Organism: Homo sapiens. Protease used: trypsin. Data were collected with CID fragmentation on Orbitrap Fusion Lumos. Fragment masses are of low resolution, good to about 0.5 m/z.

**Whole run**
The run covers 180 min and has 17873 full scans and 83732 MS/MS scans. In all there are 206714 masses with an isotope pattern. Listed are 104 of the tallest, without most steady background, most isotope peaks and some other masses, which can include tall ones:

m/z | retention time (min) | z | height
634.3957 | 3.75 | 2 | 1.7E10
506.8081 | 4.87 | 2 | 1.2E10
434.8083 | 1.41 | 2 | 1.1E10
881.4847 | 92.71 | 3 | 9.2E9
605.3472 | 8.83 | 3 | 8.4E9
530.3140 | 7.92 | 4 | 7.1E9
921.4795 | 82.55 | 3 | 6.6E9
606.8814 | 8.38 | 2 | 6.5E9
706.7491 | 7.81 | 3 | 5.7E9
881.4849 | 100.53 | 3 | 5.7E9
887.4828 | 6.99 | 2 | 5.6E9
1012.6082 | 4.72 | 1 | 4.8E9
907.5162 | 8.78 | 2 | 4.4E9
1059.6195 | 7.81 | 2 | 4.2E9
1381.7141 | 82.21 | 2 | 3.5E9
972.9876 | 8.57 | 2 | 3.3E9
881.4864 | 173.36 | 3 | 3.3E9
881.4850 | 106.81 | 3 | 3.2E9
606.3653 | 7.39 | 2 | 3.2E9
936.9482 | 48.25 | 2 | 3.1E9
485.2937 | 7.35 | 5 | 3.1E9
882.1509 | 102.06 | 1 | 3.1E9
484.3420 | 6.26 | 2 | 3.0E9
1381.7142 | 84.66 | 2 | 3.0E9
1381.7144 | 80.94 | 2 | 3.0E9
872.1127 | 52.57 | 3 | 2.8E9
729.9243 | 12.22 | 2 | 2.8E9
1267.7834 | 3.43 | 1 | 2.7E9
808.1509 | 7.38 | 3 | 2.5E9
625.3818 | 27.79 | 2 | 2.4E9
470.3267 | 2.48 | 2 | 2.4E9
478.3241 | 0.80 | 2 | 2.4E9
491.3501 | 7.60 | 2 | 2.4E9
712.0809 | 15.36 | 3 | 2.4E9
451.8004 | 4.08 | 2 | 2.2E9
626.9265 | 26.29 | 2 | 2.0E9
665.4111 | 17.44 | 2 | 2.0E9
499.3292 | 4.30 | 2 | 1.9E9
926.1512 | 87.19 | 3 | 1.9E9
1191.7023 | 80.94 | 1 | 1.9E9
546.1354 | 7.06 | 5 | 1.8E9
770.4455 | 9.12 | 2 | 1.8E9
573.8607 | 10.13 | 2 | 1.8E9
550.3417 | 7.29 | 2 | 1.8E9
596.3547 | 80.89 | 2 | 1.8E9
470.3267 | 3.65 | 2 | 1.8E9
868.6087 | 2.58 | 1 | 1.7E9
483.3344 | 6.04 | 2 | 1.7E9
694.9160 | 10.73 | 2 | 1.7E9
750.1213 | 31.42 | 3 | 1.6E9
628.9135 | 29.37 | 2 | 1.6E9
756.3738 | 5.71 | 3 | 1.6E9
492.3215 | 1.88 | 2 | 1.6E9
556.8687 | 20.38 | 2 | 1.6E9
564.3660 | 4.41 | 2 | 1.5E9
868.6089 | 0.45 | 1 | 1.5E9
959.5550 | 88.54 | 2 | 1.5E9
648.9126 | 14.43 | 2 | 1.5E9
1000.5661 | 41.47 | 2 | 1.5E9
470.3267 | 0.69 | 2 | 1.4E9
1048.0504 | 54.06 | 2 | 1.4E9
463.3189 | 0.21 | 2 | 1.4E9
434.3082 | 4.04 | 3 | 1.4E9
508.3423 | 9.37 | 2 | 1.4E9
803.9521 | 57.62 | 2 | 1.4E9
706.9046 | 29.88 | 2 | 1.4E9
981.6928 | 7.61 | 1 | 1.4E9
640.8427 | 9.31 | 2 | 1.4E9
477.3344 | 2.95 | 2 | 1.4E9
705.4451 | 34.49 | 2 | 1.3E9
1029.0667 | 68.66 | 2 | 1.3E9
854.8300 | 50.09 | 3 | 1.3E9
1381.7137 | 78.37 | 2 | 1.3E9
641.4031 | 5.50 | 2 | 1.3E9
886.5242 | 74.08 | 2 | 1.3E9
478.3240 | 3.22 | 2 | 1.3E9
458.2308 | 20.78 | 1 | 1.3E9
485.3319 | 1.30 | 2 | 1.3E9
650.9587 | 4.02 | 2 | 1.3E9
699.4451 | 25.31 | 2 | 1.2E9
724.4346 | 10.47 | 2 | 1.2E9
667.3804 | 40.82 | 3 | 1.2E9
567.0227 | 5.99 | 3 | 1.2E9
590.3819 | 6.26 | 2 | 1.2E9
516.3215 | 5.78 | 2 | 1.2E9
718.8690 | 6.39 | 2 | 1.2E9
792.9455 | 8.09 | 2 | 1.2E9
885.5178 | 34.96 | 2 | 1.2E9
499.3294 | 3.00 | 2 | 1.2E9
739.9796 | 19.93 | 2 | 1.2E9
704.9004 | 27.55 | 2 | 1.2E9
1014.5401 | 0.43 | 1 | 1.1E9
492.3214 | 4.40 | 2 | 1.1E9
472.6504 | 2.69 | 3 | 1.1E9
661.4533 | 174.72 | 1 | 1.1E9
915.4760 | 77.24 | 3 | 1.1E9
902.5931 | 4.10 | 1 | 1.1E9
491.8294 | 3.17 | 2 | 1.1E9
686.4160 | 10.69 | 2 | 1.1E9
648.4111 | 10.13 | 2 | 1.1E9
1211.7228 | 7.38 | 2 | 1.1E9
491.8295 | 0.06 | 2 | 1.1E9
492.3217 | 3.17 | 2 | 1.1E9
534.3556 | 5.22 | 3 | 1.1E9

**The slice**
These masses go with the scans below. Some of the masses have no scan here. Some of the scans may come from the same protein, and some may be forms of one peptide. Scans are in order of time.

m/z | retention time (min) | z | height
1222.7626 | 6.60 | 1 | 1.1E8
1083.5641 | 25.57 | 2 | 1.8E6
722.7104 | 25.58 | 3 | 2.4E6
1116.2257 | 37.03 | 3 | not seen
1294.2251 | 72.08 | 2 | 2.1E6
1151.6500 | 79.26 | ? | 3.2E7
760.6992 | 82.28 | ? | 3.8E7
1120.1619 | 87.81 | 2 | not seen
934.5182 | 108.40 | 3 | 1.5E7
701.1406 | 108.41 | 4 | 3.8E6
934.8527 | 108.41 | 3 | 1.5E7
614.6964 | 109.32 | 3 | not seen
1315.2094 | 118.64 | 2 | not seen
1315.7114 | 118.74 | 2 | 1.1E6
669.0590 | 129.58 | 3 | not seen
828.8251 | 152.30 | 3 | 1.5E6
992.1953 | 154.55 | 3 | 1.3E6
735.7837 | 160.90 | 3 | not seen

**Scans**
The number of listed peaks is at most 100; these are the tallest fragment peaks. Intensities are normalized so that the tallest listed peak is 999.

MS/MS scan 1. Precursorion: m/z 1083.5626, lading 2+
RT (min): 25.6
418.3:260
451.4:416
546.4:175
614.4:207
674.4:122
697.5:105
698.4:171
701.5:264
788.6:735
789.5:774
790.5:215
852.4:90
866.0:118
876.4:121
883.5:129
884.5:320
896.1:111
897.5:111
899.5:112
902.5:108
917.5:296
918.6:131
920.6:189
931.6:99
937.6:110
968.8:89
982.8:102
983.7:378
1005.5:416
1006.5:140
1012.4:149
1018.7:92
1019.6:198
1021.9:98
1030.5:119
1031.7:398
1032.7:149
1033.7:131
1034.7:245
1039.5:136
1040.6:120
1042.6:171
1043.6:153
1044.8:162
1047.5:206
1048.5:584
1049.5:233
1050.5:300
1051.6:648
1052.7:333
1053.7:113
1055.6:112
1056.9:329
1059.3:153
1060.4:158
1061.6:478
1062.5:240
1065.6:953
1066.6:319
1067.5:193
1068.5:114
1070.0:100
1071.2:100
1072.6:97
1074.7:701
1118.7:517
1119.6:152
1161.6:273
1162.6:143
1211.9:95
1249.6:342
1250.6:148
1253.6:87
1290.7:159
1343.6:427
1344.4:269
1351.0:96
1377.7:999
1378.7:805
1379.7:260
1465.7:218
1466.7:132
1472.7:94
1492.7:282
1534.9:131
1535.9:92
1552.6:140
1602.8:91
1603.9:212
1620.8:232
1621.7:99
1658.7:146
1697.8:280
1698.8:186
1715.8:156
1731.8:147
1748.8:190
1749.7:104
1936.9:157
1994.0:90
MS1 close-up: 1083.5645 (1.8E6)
Identified fragments: 451.4 (y1) | 614.4 (y2) | 701.5 (y3) | 788.6 (y4) | 917.5 (y5) | 1048.5 (y6) | 1161.6 (y7) | 1290.7 (y8) | 1377.7 (y9) | 1492.7 (y10) | 1620.8 (y11) | 1748.8 (y12) | 418.3 (b1) | 546.4 (b2) | 674.4 (b3) | 789.5 (b4) | 876.4 (b5) | 1005.5 (b6) | 1118.7 (b7) | 1249.6 (b8) | 1465.7 (b10) | 1715.8 (b12) | 899.5 (y5-H2O) | 1731.8 (y12-NH3) | 1697.8 (b12-H2O) | 1074.7 (precursor-H2O++) | 790.5 (b4 iso1) | 918.6 (y5 iso1) | 1006.5 (b6 iso1) | 1049.5 (y6 iso1) | 1119.6 (b7 iso1) | 1162.6 (y7 iso1) | 1250.6 (b8 iso1) | 1466.7 (b10 iso1) | 1621.7 (y11 iso1) | 1749.7 (y12 iso1)
Top hit: (+304.21)-LQQDSEIMESSYK(+304.21)
How sure: 99%

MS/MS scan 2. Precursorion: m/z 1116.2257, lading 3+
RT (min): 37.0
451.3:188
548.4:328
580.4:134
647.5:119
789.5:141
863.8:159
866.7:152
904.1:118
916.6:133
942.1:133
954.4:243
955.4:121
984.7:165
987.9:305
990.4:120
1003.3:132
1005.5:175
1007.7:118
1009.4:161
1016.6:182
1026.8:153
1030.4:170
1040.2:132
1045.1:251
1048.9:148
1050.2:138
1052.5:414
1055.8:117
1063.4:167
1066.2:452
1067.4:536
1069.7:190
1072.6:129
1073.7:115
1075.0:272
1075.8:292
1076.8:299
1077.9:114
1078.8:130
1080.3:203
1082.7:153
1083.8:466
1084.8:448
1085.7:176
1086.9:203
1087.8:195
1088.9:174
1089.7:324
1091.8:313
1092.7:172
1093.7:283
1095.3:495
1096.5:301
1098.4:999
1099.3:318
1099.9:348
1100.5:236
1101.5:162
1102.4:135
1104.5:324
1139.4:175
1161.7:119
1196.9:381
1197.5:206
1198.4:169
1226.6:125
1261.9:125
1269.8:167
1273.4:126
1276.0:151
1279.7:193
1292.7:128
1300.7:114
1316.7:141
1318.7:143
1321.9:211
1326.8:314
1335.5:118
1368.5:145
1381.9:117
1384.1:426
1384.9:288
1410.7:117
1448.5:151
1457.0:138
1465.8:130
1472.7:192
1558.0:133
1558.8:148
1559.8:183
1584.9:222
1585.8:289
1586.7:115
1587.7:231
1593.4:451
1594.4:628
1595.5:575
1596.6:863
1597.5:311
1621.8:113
Identified fragments: 451.3 (y1) | 580.4 (y2) | 954.4 (y5) | 984.7 (y11++) | 1048.9 (y12++) | 789.5 (b4) | 1005.5 (b6) | 1465.8 (b10) | 1139.4 (b14++) | 1196.9 (b15++) | 1384.1 (b18++) | 1448.5 (b19++) | 1100.5 (b7-H2O) | 955.4 (y5 iso1) | 1101.5 (b7-H2O iso1)
Top hit: (+304.21)-LQQDSEIMESSYK(+304.21)EDQMDEK(+304.21) via the M+1 peak
How sure: 95%

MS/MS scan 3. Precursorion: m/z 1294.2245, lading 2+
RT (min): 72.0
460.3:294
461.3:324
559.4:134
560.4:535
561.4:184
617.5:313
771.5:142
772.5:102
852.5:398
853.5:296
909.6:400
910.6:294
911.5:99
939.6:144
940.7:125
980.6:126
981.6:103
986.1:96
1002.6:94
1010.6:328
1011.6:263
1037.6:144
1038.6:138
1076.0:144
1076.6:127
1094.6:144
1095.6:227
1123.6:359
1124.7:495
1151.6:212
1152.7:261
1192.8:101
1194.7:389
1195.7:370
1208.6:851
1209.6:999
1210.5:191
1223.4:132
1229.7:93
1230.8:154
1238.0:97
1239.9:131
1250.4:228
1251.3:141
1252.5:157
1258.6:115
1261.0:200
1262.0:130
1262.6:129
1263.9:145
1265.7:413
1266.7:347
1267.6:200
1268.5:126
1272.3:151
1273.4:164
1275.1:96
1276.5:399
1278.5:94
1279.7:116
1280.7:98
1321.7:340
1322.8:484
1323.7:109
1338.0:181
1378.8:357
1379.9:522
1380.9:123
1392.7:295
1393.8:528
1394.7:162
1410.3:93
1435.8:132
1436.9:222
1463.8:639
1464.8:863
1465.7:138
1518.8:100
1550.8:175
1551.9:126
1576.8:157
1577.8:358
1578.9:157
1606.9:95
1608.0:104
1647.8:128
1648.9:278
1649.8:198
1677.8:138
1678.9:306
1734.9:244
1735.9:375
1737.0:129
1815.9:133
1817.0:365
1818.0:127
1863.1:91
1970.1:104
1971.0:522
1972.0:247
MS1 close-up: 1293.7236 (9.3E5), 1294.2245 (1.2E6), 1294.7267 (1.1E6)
Identified fragments: 460.3 (y6) | 559.4 (y7) | 852.5 (y10) | 909.6 (y11) | 980.6 (y12) | 1037.6 (y13) | 1094.6 (y14) | 1151.6 (y15) | 1208.6 (y16) | 1321.7 (y17) | 1392.7 (y18) | 1463.8 (y19) | 1576.8 (y20) | 1647.8 (y21) | 1815.9 (y23) | 1970.1 (y25) | 461.3 (b2) | 560.4 (b3) | 617.5 (b4) | 771.5 (b6) | 939.6 (b8) | 1010.6 (b9) | 1123.6 (b10) | 1194.7 (b11) | 1265.7 (b12) | 1378.8 (b13) | 1435.8 (b14) | 1606.9 (b17) | 1677.8 (b18) | 1734.9 (b19) | 1095.6 (a10) | 561.4 (b3 iso1) | 910.6 (y11 iso1) | 1011.6 (b9 iso1) | 1195.7 (b11 iso1) | 1266.7 (b12 iso1) | 1608.0 (b17 iso1)
Top hit: (+304.21)-GVVGPGPAAIAALGGGGAGPPVVGGGGGR via the M+1 peak
How sure: 99%

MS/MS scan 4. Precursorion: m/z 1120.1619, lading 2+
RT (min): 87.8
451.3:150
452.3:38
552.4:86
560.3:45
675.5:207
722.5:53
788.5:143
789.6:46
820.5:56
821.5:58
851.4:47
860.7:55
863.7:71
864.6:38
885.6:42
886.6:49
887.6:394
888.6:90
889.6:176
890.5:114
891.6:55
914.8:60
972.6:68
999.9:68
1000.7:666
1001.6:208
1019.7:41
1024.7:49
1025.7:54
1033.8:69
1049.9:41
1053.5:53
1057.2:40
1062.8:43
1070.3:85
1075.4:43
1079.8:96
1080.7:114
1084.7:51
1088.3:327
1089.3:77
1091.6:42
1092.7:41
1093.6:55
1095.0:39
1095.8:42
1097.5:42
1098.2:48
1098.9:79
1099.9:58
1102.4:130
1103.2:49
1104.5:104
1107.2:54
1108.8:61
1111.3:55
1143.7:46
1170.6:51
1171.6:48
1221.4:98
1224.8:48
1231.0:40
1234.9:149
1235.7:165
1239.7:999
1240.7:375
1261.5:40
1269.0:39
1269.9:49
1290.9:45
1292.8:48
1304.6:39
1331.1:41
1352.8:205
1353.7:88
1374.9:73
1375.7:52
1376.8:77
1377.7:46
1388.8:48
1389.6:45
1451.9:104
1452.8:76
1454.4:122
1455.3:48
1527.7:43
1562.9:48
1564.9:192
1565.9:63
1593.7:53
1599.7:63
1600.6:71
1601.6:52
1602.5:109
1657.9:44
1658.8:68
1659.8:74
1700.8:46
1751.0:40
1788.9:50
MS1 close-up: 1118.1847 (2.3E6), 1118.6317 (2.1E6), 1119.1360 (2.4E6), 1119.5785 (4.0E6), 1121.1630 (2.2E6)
Identified fragments: 451.3 (y1) | 552.4 (y2) | 722.5 (y4) | 885.6 (y5) | 1239.7 (y8) | 1352.8 (y9) | 1451.9 (y10) | 1564.9 (y11) | 1751.0 (y13) | 560.3 (b3) | 675.5 (b4) | 788.5 (b5) | 887.6 (b6) | 1000.7 (b7) | 1079.8 (b8-H2O) | 1080.7 (b8-NH3) | 452.3 (y1 iso1) | 789.6 (b5 iso1) | 888.6 (b6 iso1) | 1001.6 (b7 iso1) | 1240.7 (y8 iso1) | 1353.7 (y9 iso1) | 1452.8 (y10 iso1) | 1565.9 (y11 iso1)
Top hit: (+304.21)-ALADIVIPQEYGITK(+304.21)
How sure: 99%

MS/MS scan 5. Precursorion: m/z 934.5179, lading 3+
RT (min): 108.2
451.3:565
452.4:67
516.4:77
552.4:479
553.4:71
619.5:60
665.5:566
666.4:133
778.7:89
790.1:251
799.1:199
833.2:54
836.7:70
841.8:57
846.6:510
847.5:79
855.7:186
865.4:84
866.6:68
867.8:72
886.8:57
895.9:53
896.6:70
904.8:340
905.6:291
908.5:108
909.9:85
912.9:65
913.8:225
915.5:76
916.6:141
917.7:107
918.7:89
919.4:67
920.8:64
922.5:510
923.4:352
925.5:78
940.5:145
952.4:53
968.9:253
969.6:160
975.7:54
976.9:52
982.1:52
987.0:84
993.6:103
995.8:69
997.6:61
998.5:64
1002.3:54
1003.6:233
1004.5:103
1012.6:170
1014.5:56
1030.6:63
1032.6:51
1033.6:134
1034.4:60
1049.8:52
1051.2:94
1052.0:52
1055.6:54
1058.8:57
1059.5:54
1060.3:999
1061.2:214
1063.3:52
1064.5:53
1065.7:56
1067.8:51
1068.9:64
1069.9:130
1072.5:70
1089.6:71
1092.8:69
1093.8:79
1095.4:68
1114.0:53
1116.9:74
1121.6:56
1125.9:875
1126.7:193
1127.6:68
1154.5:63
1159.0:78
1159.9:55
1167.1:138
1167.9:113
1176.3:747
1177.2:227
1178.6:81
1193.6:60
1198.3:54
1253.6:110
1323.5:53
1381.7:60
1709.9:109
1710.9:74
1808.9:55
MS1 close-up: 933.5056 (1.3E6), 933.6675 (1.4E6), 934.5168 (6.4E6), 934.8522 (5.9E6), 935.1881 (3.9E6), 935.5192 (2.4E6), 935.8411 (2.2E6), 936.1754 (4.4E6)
Identified fragments: 451.3 (y1) | 552.4 (y2) | 665.5 (y3) | 778.7 (y4) | 865.4 (y5) | 922.5 (y6) | 993.6 (y7) | 1092.8 (y8) | 1033.6 (b6) | 1253.6 (b8) | 1381.7 (b9) | 799.1 (b11++) | 1709.9 (b12) | 855.7 (b12++) | 1808.9 (b13) | 968.9 (b15++) | 1012.6 (b16++) | 1125.9 (b18++) | 1176.3 (b19++) | 975.7 (y7-H2O) | 1072.5 (b7-H2O) | 790.1 (b11-H2O++) | 846.6 (b12-H2O++) | 1003.6 (b16-H2O++) | 1060.3 (b17-H2O++) | 1167.1 (b19-H2O++) | 904.8 (b13++ or b5) | 940.5 (b14++ or y15-H2O++) | 452.4 (y1 iso1) | 553.4 (y2 iso1) | 666.4 (y3 iso1) | 923.4 (y6 iso1) | 1034.4 (b6 iso1) | 1710.9 (b12 iso1)
Top hit: (+304.21)-ELEDLEGYQNTIVAGSLITK(+304.21)
How sure: 99%

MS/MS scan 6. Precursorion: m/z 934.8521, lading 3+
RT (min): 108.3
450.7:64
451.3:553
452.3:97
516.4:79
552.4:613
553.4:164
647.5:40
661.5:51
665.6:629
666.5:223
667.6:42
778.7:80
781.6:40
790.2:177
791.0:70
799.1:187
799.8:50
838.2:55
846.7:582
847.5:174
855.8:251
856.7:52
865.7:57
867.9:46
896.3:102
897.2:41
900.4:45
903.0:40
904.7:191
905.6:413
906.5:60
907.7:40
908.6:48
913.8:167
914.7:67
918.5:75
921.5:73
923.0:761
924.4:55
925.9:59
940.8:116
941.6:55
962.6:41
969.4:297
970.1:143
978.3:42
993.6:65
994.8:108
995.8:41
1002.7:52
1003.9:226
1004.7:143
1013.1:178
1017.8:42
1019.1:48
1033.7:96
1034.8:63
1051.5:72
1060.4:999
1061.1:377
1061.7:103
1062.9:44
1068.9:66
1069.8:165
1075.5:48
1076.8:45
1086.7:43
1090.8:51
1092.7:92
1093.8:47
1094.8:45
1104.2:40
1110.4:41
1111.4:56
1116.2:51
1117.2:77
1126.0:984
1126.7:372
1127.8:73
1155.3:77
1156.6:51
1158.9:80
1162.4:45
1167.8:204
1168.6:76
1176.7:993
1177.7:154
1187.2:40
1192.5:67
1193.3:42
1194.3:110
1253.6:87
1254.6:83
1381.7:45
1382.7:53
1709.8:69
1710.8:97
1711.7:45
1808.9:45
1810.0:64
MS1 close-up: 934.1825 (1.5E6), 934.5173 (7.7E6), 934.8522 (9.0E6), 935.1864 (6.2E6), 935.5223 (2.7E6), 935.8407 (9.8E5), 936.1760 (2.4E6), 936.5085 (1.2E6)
Against scan 5, the neutral mass is about 1.00 Da heavier. Shared peaks include scan 5's y1, y2, y3, y4, y5, y6, y7 and y8.
Identified fragments: 451.3 (y1) | 552.4 (y2) | 665.6 (y3) | 778.7 (y4) | 865.7 (y5) | 923.0 (y6) | 993.6 (y7) | 1092.7 (y8) | 1033.7 (b6) | 1090.8 (b7) | 1253.6 (b8) | 1382.7 (b9) | 1710.8 (b12) | 855.8 (b12++) | 1810.0 (b13) | 905.6 (b13++) | 969.4 (b15++) | 1013.1 (b16++) | 1069.8 (b17++) | 1126.0 (b18++) | 1176.7 (b19++) | 647.5 (y3-H2O) | 1167.8 (b19-H2O++) | 904.7 (b5 or y6-H2O) | 452.3 (y1 iso1) | 553.4 (y2 iso1) | 666.5 (y3 iso1) | 1034.8 (b6 iso1) | 1093.8 (y8 iso1) | 1254.6 (b8 iso1) | 1711.7 (b12 iso1)
Top hit: (+304.21)-ELEDLEGYQ(+0.98)NTIVAGSLITK(+304.21)
How sure: 50%
Alternatives: (+304.21)-ELEDLEGYQN(+0.98)TIVAGSLITK(+304.21), 45%

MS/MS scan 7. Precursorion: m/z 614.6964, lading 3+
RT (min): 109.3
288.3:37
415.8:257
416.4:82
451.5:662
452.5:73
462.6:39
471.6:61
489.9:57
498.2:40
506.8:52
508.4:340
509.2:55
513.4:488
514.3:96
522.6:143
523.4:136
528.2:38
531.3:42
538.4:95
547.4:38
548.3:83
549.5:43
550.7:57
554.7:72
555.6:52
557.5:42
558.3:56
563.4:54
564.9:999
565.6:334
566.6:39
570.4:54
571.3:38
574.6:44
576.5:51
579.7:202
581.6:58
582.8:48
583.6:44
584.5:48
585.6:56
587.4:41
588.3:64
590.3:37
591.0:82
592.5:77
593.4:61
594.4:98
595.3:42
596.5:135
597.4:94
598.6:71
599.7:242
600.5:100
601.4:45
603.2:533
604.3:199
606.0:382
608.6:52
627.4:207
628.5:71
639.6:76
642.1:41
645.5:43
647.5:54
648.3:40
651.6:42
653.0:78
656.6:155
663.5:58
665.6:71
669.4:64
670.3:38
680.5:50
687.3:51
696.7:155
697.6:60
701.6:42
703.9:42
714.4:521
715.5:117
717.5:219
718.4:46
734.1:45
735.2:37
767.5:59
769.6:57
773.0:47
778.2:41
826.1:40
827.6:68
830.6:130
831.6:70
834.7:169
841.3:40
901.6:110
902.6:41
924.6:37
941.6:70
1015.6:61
Identified fragments: 288.3 (y2) | 416.4 (y3) | 513.4 (y4) | 627.4 (y5) | 714.4 (y6) | 827.6 (y7) | 941.6 (y8) | 717.5 (b4) | 830.6 (b5) | 901.6 (b6) | 451.5 (b6++) | 1015.6 (b7) | 508.4 (b7++) | 564.9 (b8++) | 834.7 (b13++) | 656.6 (b10-H2O++) | 514.3 (y4 iso1) | 628.5 (y5 iso1) | 715.5 (y6 iso1) | 718.4 (b4 iso1) | 831.6 (b5 iso1) | 902.6 (b6 iso1)
Top hit: (+304.21)-LGEILANLSNPQLR
How sure: 99%

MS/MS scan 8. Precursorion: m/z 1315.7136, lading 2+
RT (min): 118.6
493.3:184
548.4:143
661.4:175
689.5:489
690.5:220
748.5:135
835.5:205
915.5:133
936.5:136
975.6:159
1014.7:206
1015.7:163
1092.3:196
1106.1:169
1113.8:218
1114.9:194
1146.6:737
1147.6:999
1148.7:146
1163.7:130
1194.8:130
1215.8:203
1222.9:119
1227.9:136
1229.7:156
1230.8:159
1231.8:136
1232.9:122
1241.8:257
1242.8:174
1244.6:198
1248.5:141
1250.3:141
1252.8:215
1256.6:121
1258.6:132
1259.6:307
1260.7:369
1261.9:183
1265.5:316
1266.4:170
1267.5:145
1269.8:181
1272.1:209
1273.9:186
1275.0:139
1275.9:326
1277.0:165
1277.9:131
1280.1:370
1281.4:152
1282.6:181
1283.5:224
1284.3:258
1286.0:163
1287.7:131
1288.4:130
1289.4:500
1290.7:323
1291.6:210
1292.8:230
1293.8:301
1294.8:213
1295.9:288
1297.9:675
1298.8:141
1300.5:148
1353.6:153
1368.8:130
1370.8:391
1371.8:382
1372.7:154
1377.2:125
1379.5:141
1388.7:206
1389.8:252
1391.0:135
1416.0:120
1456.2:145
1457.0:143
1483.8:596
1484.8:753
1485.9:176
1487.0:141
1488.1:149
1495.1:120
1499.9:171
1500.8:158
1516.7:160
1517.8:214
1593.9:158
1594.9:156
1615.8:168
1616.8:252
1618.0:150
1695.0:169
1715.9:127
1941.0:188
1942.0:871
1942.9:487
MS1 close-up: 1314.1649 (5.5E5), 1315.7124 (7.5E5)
Identified fragments: 748.5 (y6) | 835.5 (y7) | 936.5 (y8) | 1146.6 (y10) | 1259.6 (y11) | 1388.7 (y12) | 1516.7 (y13) | 1615.8 (y14) | 1941.0 (y17) | 493.3 (b2) | 689.5 (b4) | 915.5 (b6) | 1014.7 (b7) | 1113.8 (b8) | 1241.8 (b9) | 1370.8 (b10) | 1483.8 (b11) | 661.4 (a4) | 690.5 (b4 iso1) | 1015.7 (b7 iso1) | 1114.9 (b8 iso1) | 1242.8 (b9 iso1) | 1371.8 (b10 iso1)
Top hit: (+304.21)-STPVPEVVQELPLTSPVDDFR via the M+1 peak
How sure: 55%
Alternatives: (+304.21)-STPVPEVVQ(+0.98)ELPLTSPVDDFR, 45%

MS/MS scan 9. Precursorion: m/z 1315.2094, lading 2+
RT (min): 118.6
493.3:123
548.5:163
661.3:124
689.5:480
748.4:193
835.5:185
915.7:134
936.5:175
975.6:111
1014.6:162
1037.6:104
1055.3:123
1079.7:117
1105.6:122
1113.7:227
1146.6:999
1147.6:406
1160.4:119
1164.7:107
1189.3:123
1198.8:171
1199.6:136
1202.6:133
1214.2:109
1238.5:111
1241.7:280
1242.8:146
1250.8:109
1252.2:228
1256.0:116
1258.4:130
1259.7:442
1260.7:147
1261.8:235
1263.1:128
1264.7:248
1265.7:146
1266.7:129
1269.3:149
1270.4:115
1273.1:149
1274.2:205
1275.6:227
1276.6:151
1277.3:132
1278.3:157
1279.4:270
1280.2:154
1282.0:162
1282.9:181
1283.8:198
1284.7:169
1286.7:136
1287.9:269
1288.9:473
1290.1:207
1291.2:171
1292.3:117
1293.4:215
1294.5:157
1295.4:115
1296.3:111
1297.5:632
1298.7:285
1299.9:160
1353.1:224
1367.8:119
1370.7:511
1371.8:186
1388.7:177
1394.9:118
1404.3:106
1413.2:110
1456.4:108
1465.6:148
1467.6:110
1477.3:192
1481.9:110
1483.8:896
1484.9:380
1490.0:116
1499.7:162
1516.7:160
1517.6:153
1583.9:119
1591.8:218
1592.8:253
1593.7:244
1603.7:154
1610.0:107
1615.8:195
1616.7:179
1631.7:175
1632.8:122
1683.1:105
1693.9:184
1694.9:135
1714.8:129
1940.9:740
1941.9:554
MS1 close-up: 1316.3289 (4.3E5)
Identified fragments: 748.4 (y6) | 835.5 (y7) | 936.5 (y8) | 1146.6 (y10) | 1259.7 (y11) | 1388.7 (y12) | 1516.7 (y13) | 1615.8 (y14) | 1714.8 (y15) | 1940.9 (y17) | 493.3 (b2) | 689.5 (b4) | 915.7 (b6) | 1014.6 (b7) | 1113.7 (b8) | 1241.7 (b9) | 1370.7 (b10) | 1483.8 (b11) | 1693.9 (b13) | 1147.6 (y10 iso1) | 1242.8 (b9 iso1) | 1260.7 (y11 iso1) | 1371.8 (b10 iso1) | 1484.9 (b11 iso1) | 1517.6 (y13 iso1) | 1616.7 (y14 iso1) | 1694.9 (b13 iso1) | 1941.9 (y17 iso1)
Top hit: (+304.21)-STPVPEVVQELPLTSPVDDFR
How sure: 99%

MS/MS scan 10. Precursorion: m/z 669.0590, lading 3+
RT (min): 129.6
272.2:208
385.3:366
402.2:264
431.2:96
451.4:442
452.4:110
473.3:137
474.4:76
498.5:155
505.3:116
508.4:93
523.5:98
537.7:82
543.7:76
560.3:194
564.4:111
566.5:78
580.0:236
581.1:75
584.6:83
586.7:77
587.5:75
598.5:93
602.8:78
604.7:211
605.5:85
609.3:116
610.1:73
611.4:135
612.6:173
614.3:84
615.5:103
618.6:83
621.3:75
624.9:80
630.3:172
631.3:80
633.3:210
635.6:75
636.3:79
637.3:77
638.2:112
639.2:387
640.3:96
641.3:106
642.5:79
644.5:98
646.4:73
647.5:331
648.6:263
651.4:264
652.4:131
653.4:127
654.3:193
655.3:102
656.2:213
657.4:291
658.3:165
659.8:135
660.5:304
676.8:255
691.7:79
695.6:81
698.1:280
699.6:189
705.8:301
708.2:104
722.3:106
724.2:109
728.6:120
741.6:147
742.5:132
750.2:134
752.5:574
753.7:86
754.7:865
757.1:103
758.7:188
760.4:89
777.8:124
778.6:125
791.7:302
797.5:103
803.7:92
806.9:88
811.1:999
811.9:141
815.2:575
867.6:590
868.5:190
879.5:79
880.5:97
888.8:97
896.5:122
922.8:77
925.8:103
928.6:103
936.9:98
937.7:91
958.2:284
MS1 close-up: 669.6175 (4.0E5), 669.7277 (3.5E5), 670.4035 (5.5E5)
Identified fragments: 272.2 (y2) | 385.3 (y3) | 498.5 (y4) | 611.4 (y5) | 797.5 (y7) | 896.5 (b5) | 698.1 (b10++) | 754.7 (b11++) | 811.1 (b12++) | 867.6 (b13++) | 646.4 (y12-H2O++) | 660.5 (b9-H2O++) | 505.3 (a2 or b6++)
Top hit: (+304.21)-EVYSILQAEGILLPR
How sure: 90%

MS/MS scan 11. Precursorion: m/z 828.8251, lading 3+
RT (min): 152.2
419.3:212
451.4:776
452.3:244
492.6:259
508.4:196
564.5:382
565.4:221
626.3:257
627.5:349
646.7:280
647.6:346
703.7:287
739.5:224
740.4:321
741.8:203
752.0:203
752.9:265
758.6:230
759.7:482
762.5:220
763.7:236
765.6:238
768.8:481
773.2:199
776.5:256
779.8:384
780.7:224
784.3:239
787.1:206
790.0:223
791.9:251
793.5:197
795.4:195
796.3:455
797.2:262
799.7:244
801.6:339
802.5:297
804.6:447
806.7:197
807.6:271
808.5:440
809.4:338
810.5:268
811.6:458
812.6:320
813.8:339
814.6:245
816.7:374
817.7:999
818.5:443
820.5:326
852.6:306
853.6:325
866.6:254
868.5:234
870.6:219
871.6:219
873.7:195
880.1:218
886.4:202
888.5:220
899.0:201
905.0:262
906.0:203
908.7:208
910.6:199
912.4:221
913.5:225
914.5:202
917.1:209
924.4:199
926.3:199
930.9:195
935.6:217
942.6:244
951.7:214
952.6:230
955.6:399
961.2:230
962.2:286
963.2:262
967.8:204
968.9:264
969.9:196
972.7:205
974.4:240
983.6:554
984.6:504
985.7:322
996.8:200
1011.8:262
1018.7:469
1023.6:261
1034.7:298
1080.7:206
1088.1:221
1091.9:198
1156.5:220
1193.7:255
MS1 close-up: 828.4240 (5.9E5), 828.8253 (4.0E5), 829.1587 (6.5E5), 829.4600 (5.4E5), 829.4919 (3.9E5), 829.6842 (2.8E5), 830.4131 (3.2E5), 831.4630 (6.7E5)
Identified fragments: 626.3 (y5) | 739.5 (y6) | 852.6 (y7) | 951.7 (y8) | 419.3 (b1) | 870.6 (b5) | 983.6 (b6) | 1080.7 (b7) | 1193.7 (b8) | 873.7 (b13++)
Top hit: (+304.21)-NPPEQLPIVLQVLLSQVHR
How sure: 90%

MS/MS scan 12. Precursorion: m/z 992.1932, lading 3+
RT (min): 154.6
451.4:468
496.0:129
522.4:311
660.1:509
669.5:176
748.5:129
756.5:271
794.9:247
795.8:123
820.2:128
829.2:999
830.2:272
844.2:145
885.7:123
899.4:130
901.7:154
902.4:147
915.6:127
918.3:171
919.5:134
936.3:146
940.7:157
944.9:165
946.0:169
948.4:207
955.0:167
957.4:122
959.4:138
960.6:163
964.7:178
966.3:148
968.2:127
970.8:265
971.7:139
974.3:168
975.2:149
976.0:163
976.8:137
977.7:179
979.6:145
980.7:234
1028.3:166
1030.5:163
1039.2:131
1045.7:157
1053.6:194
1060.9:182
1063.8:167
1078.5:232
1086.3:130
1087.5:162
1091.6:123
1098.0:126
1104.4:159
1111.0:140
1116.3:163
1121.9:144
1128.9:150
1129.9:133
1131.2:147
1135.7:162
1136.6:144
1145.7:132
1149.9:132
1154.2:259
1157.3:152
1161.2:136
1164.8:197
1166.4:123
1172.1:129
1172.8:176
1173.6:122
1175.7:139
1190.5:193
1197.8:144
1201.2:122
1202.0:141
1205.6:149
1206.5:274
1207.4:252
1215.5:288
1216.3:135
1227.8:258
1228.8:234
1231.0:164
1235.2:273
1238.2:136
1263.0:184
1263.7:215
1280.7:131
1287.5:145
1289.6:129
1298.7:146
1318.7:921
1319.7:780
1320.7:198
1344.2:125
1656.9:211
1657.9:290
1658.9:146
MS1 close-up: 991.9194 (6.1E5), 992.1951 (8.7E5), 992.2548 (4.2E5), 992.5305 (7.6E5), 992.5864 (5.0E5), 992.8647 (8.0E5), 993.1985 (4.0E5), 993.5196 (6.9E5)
Identified fragments: 451.4 (y1) | 522.4 (y2) | 669.5 (y3) | 1656.9 (y12) | 829.2 (y12++) | 885.7 (y13++) | 1086.3 (y17++) | 1205.6 (b8) | 1318.7 (b9) | 660.1 (b9++) | 1053.6 (b16++) | 902.4 (b5-NH3) | 1319.7 (b9 iso1)
Top hit: (+304.21)-EEIQDASQLPPAFDLFEAFAK(+304.21)
How sure: 99%

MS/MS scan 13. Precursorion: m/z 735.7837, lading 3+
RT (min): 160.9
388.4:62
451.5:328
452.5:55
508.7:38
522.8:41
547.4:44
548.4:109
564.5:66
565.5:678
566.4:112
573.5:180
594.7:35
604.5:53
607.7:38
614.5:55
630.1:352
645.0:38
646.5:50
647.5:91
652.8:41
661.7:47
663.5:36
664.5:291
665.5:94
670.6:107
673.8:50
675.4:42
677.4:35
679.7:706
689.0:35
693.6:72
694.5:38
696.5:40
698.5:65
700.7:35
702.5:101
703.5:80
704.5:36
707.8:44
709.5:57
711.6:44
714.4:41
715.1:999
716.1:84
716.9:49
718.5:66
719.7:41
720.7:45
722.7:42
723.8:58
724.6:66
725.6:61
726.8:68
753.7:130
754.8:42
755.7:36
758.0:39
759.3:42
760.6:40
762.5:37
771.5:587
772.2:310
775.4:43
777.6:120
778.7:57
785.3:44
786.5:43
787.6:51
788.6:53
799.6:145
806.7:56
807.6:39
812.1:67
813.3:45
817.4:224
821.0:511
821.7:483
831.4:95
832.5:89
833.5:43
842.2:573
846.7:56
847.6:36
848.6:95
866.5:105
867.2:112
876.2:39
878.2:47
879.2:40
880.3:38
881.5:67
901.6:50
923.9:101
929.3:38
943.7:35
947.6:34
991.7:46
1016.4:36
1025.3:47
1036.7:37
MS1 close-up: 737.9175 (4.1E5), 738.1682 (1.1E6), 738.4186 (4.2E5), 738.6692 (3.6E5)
Identified fragments: 451.5 (y1) | 565.5 (y2) | 664.5 (y3) | 777.6 (y4) | 848.6 (y5) | 675.4 (b3) | 788.6 (b4) | 901.6 (b5) | 573.5 (b7++) | 630.1 (b8++) | 679.7 (b9++) | 715.1 (b10++) | 771.5 (b11++) | 821.0 (b12++) | 548.4 (y2-NH3) | 670.6 (b9-H2O++) | 647.5 (a3 or y3-NH3) | 452.5 (y1 iso1) | 566.4 (y2 iso1) | 665.5 (y3 iso1) | 778.7 (y4 iso1)
Top hit: (+304.21)-EQLLLDELVALVNK(+304.21)
How sure: 99%

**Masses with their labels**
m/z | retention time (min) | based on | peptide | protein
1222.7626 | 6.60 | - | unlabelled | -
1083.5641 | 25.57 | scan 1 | (+304.21)-LQQDSEIMESSYK(+304.21) | PIGK
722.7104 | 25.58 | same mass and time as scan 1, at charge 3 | (+304.21)-LQQDSEIMESSYK(+304.21) | PIGK
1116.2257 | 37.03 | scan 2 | (+304.21)-LQQDSEIMESSYK(+304.21)EDQMDEK(+304.21) via the M+1 peak | PIGK
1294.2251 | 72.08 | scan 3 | (+304.21)-GVVGPGPAAIAALGGGGAGPPVVGGGGGR via the M+1 peak | OSBP
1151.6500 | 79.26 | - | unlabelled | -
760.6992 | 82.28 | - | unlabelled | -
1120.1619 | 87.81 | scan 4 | (+304.21)-ALADIVIPQEYGITK(+304.21) | PPIP5K2
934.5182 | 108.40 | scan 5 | (+304.21)-ELEDLEGYQNTIVAGSLITK(+304.21) | PRPF40A
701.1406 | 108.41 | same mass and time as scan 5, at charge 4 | (+304.21)-ELEDLEGYQNTIVAGSLITK(+304.21) | PRPF40A
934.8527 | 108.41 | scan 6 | (+304.21)-ELEDLEGYQ(+0.98)NTIVAGSLITK(+304.21) (site uncertain) | PRPF40A
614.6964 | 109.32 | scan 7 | (+304.21)-LGEILANLSNPQLR | MED24
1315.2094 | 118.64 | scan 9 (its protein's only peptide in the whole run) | (+304.21)-STPVPEVVQELPLTSPVDDFR | OCLN (rests on one peptide)
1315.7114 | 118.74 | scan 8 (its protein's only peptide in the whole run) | (+304.21)-STPVPEVVQELPLTSPVDDFR via the M+1 peak (uncertain) | OCLN (rests on one peptide)
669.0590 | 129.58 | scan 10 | (+304.21)-EVYSILQAEGILLPR | PPIP5K2
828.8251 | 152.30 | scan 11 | (+304.21)-NPPEQLPIVLQVLLSQVHR | RPTOR
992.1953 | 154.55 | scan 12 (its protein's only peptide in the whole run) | (+304.21)-EEIQDASQLPPAFDLFEAFAK(+304.21) | SMYD3 (rests on one peptide)
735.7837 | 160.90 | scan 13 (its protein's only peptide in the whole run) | (+304.21)-EQLLLDELVALVNK(+304.21) | EHBP1 (rests on one peptide)

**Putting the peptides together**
- Scans 1 and 2: 2 peptides of GPI-anchor transamidase (PIGK, Q92643). These scans cover residues 319-338 of its 395 residues.
- Scans 4 and 10: 2 peptides of Inositol hexakisphosphate and diphosphoinositol-pentakisphosphate kinase 2 (PPIP5K2, O43314). These scans cover residues 136-150 and 754-768 of its 1243 residues.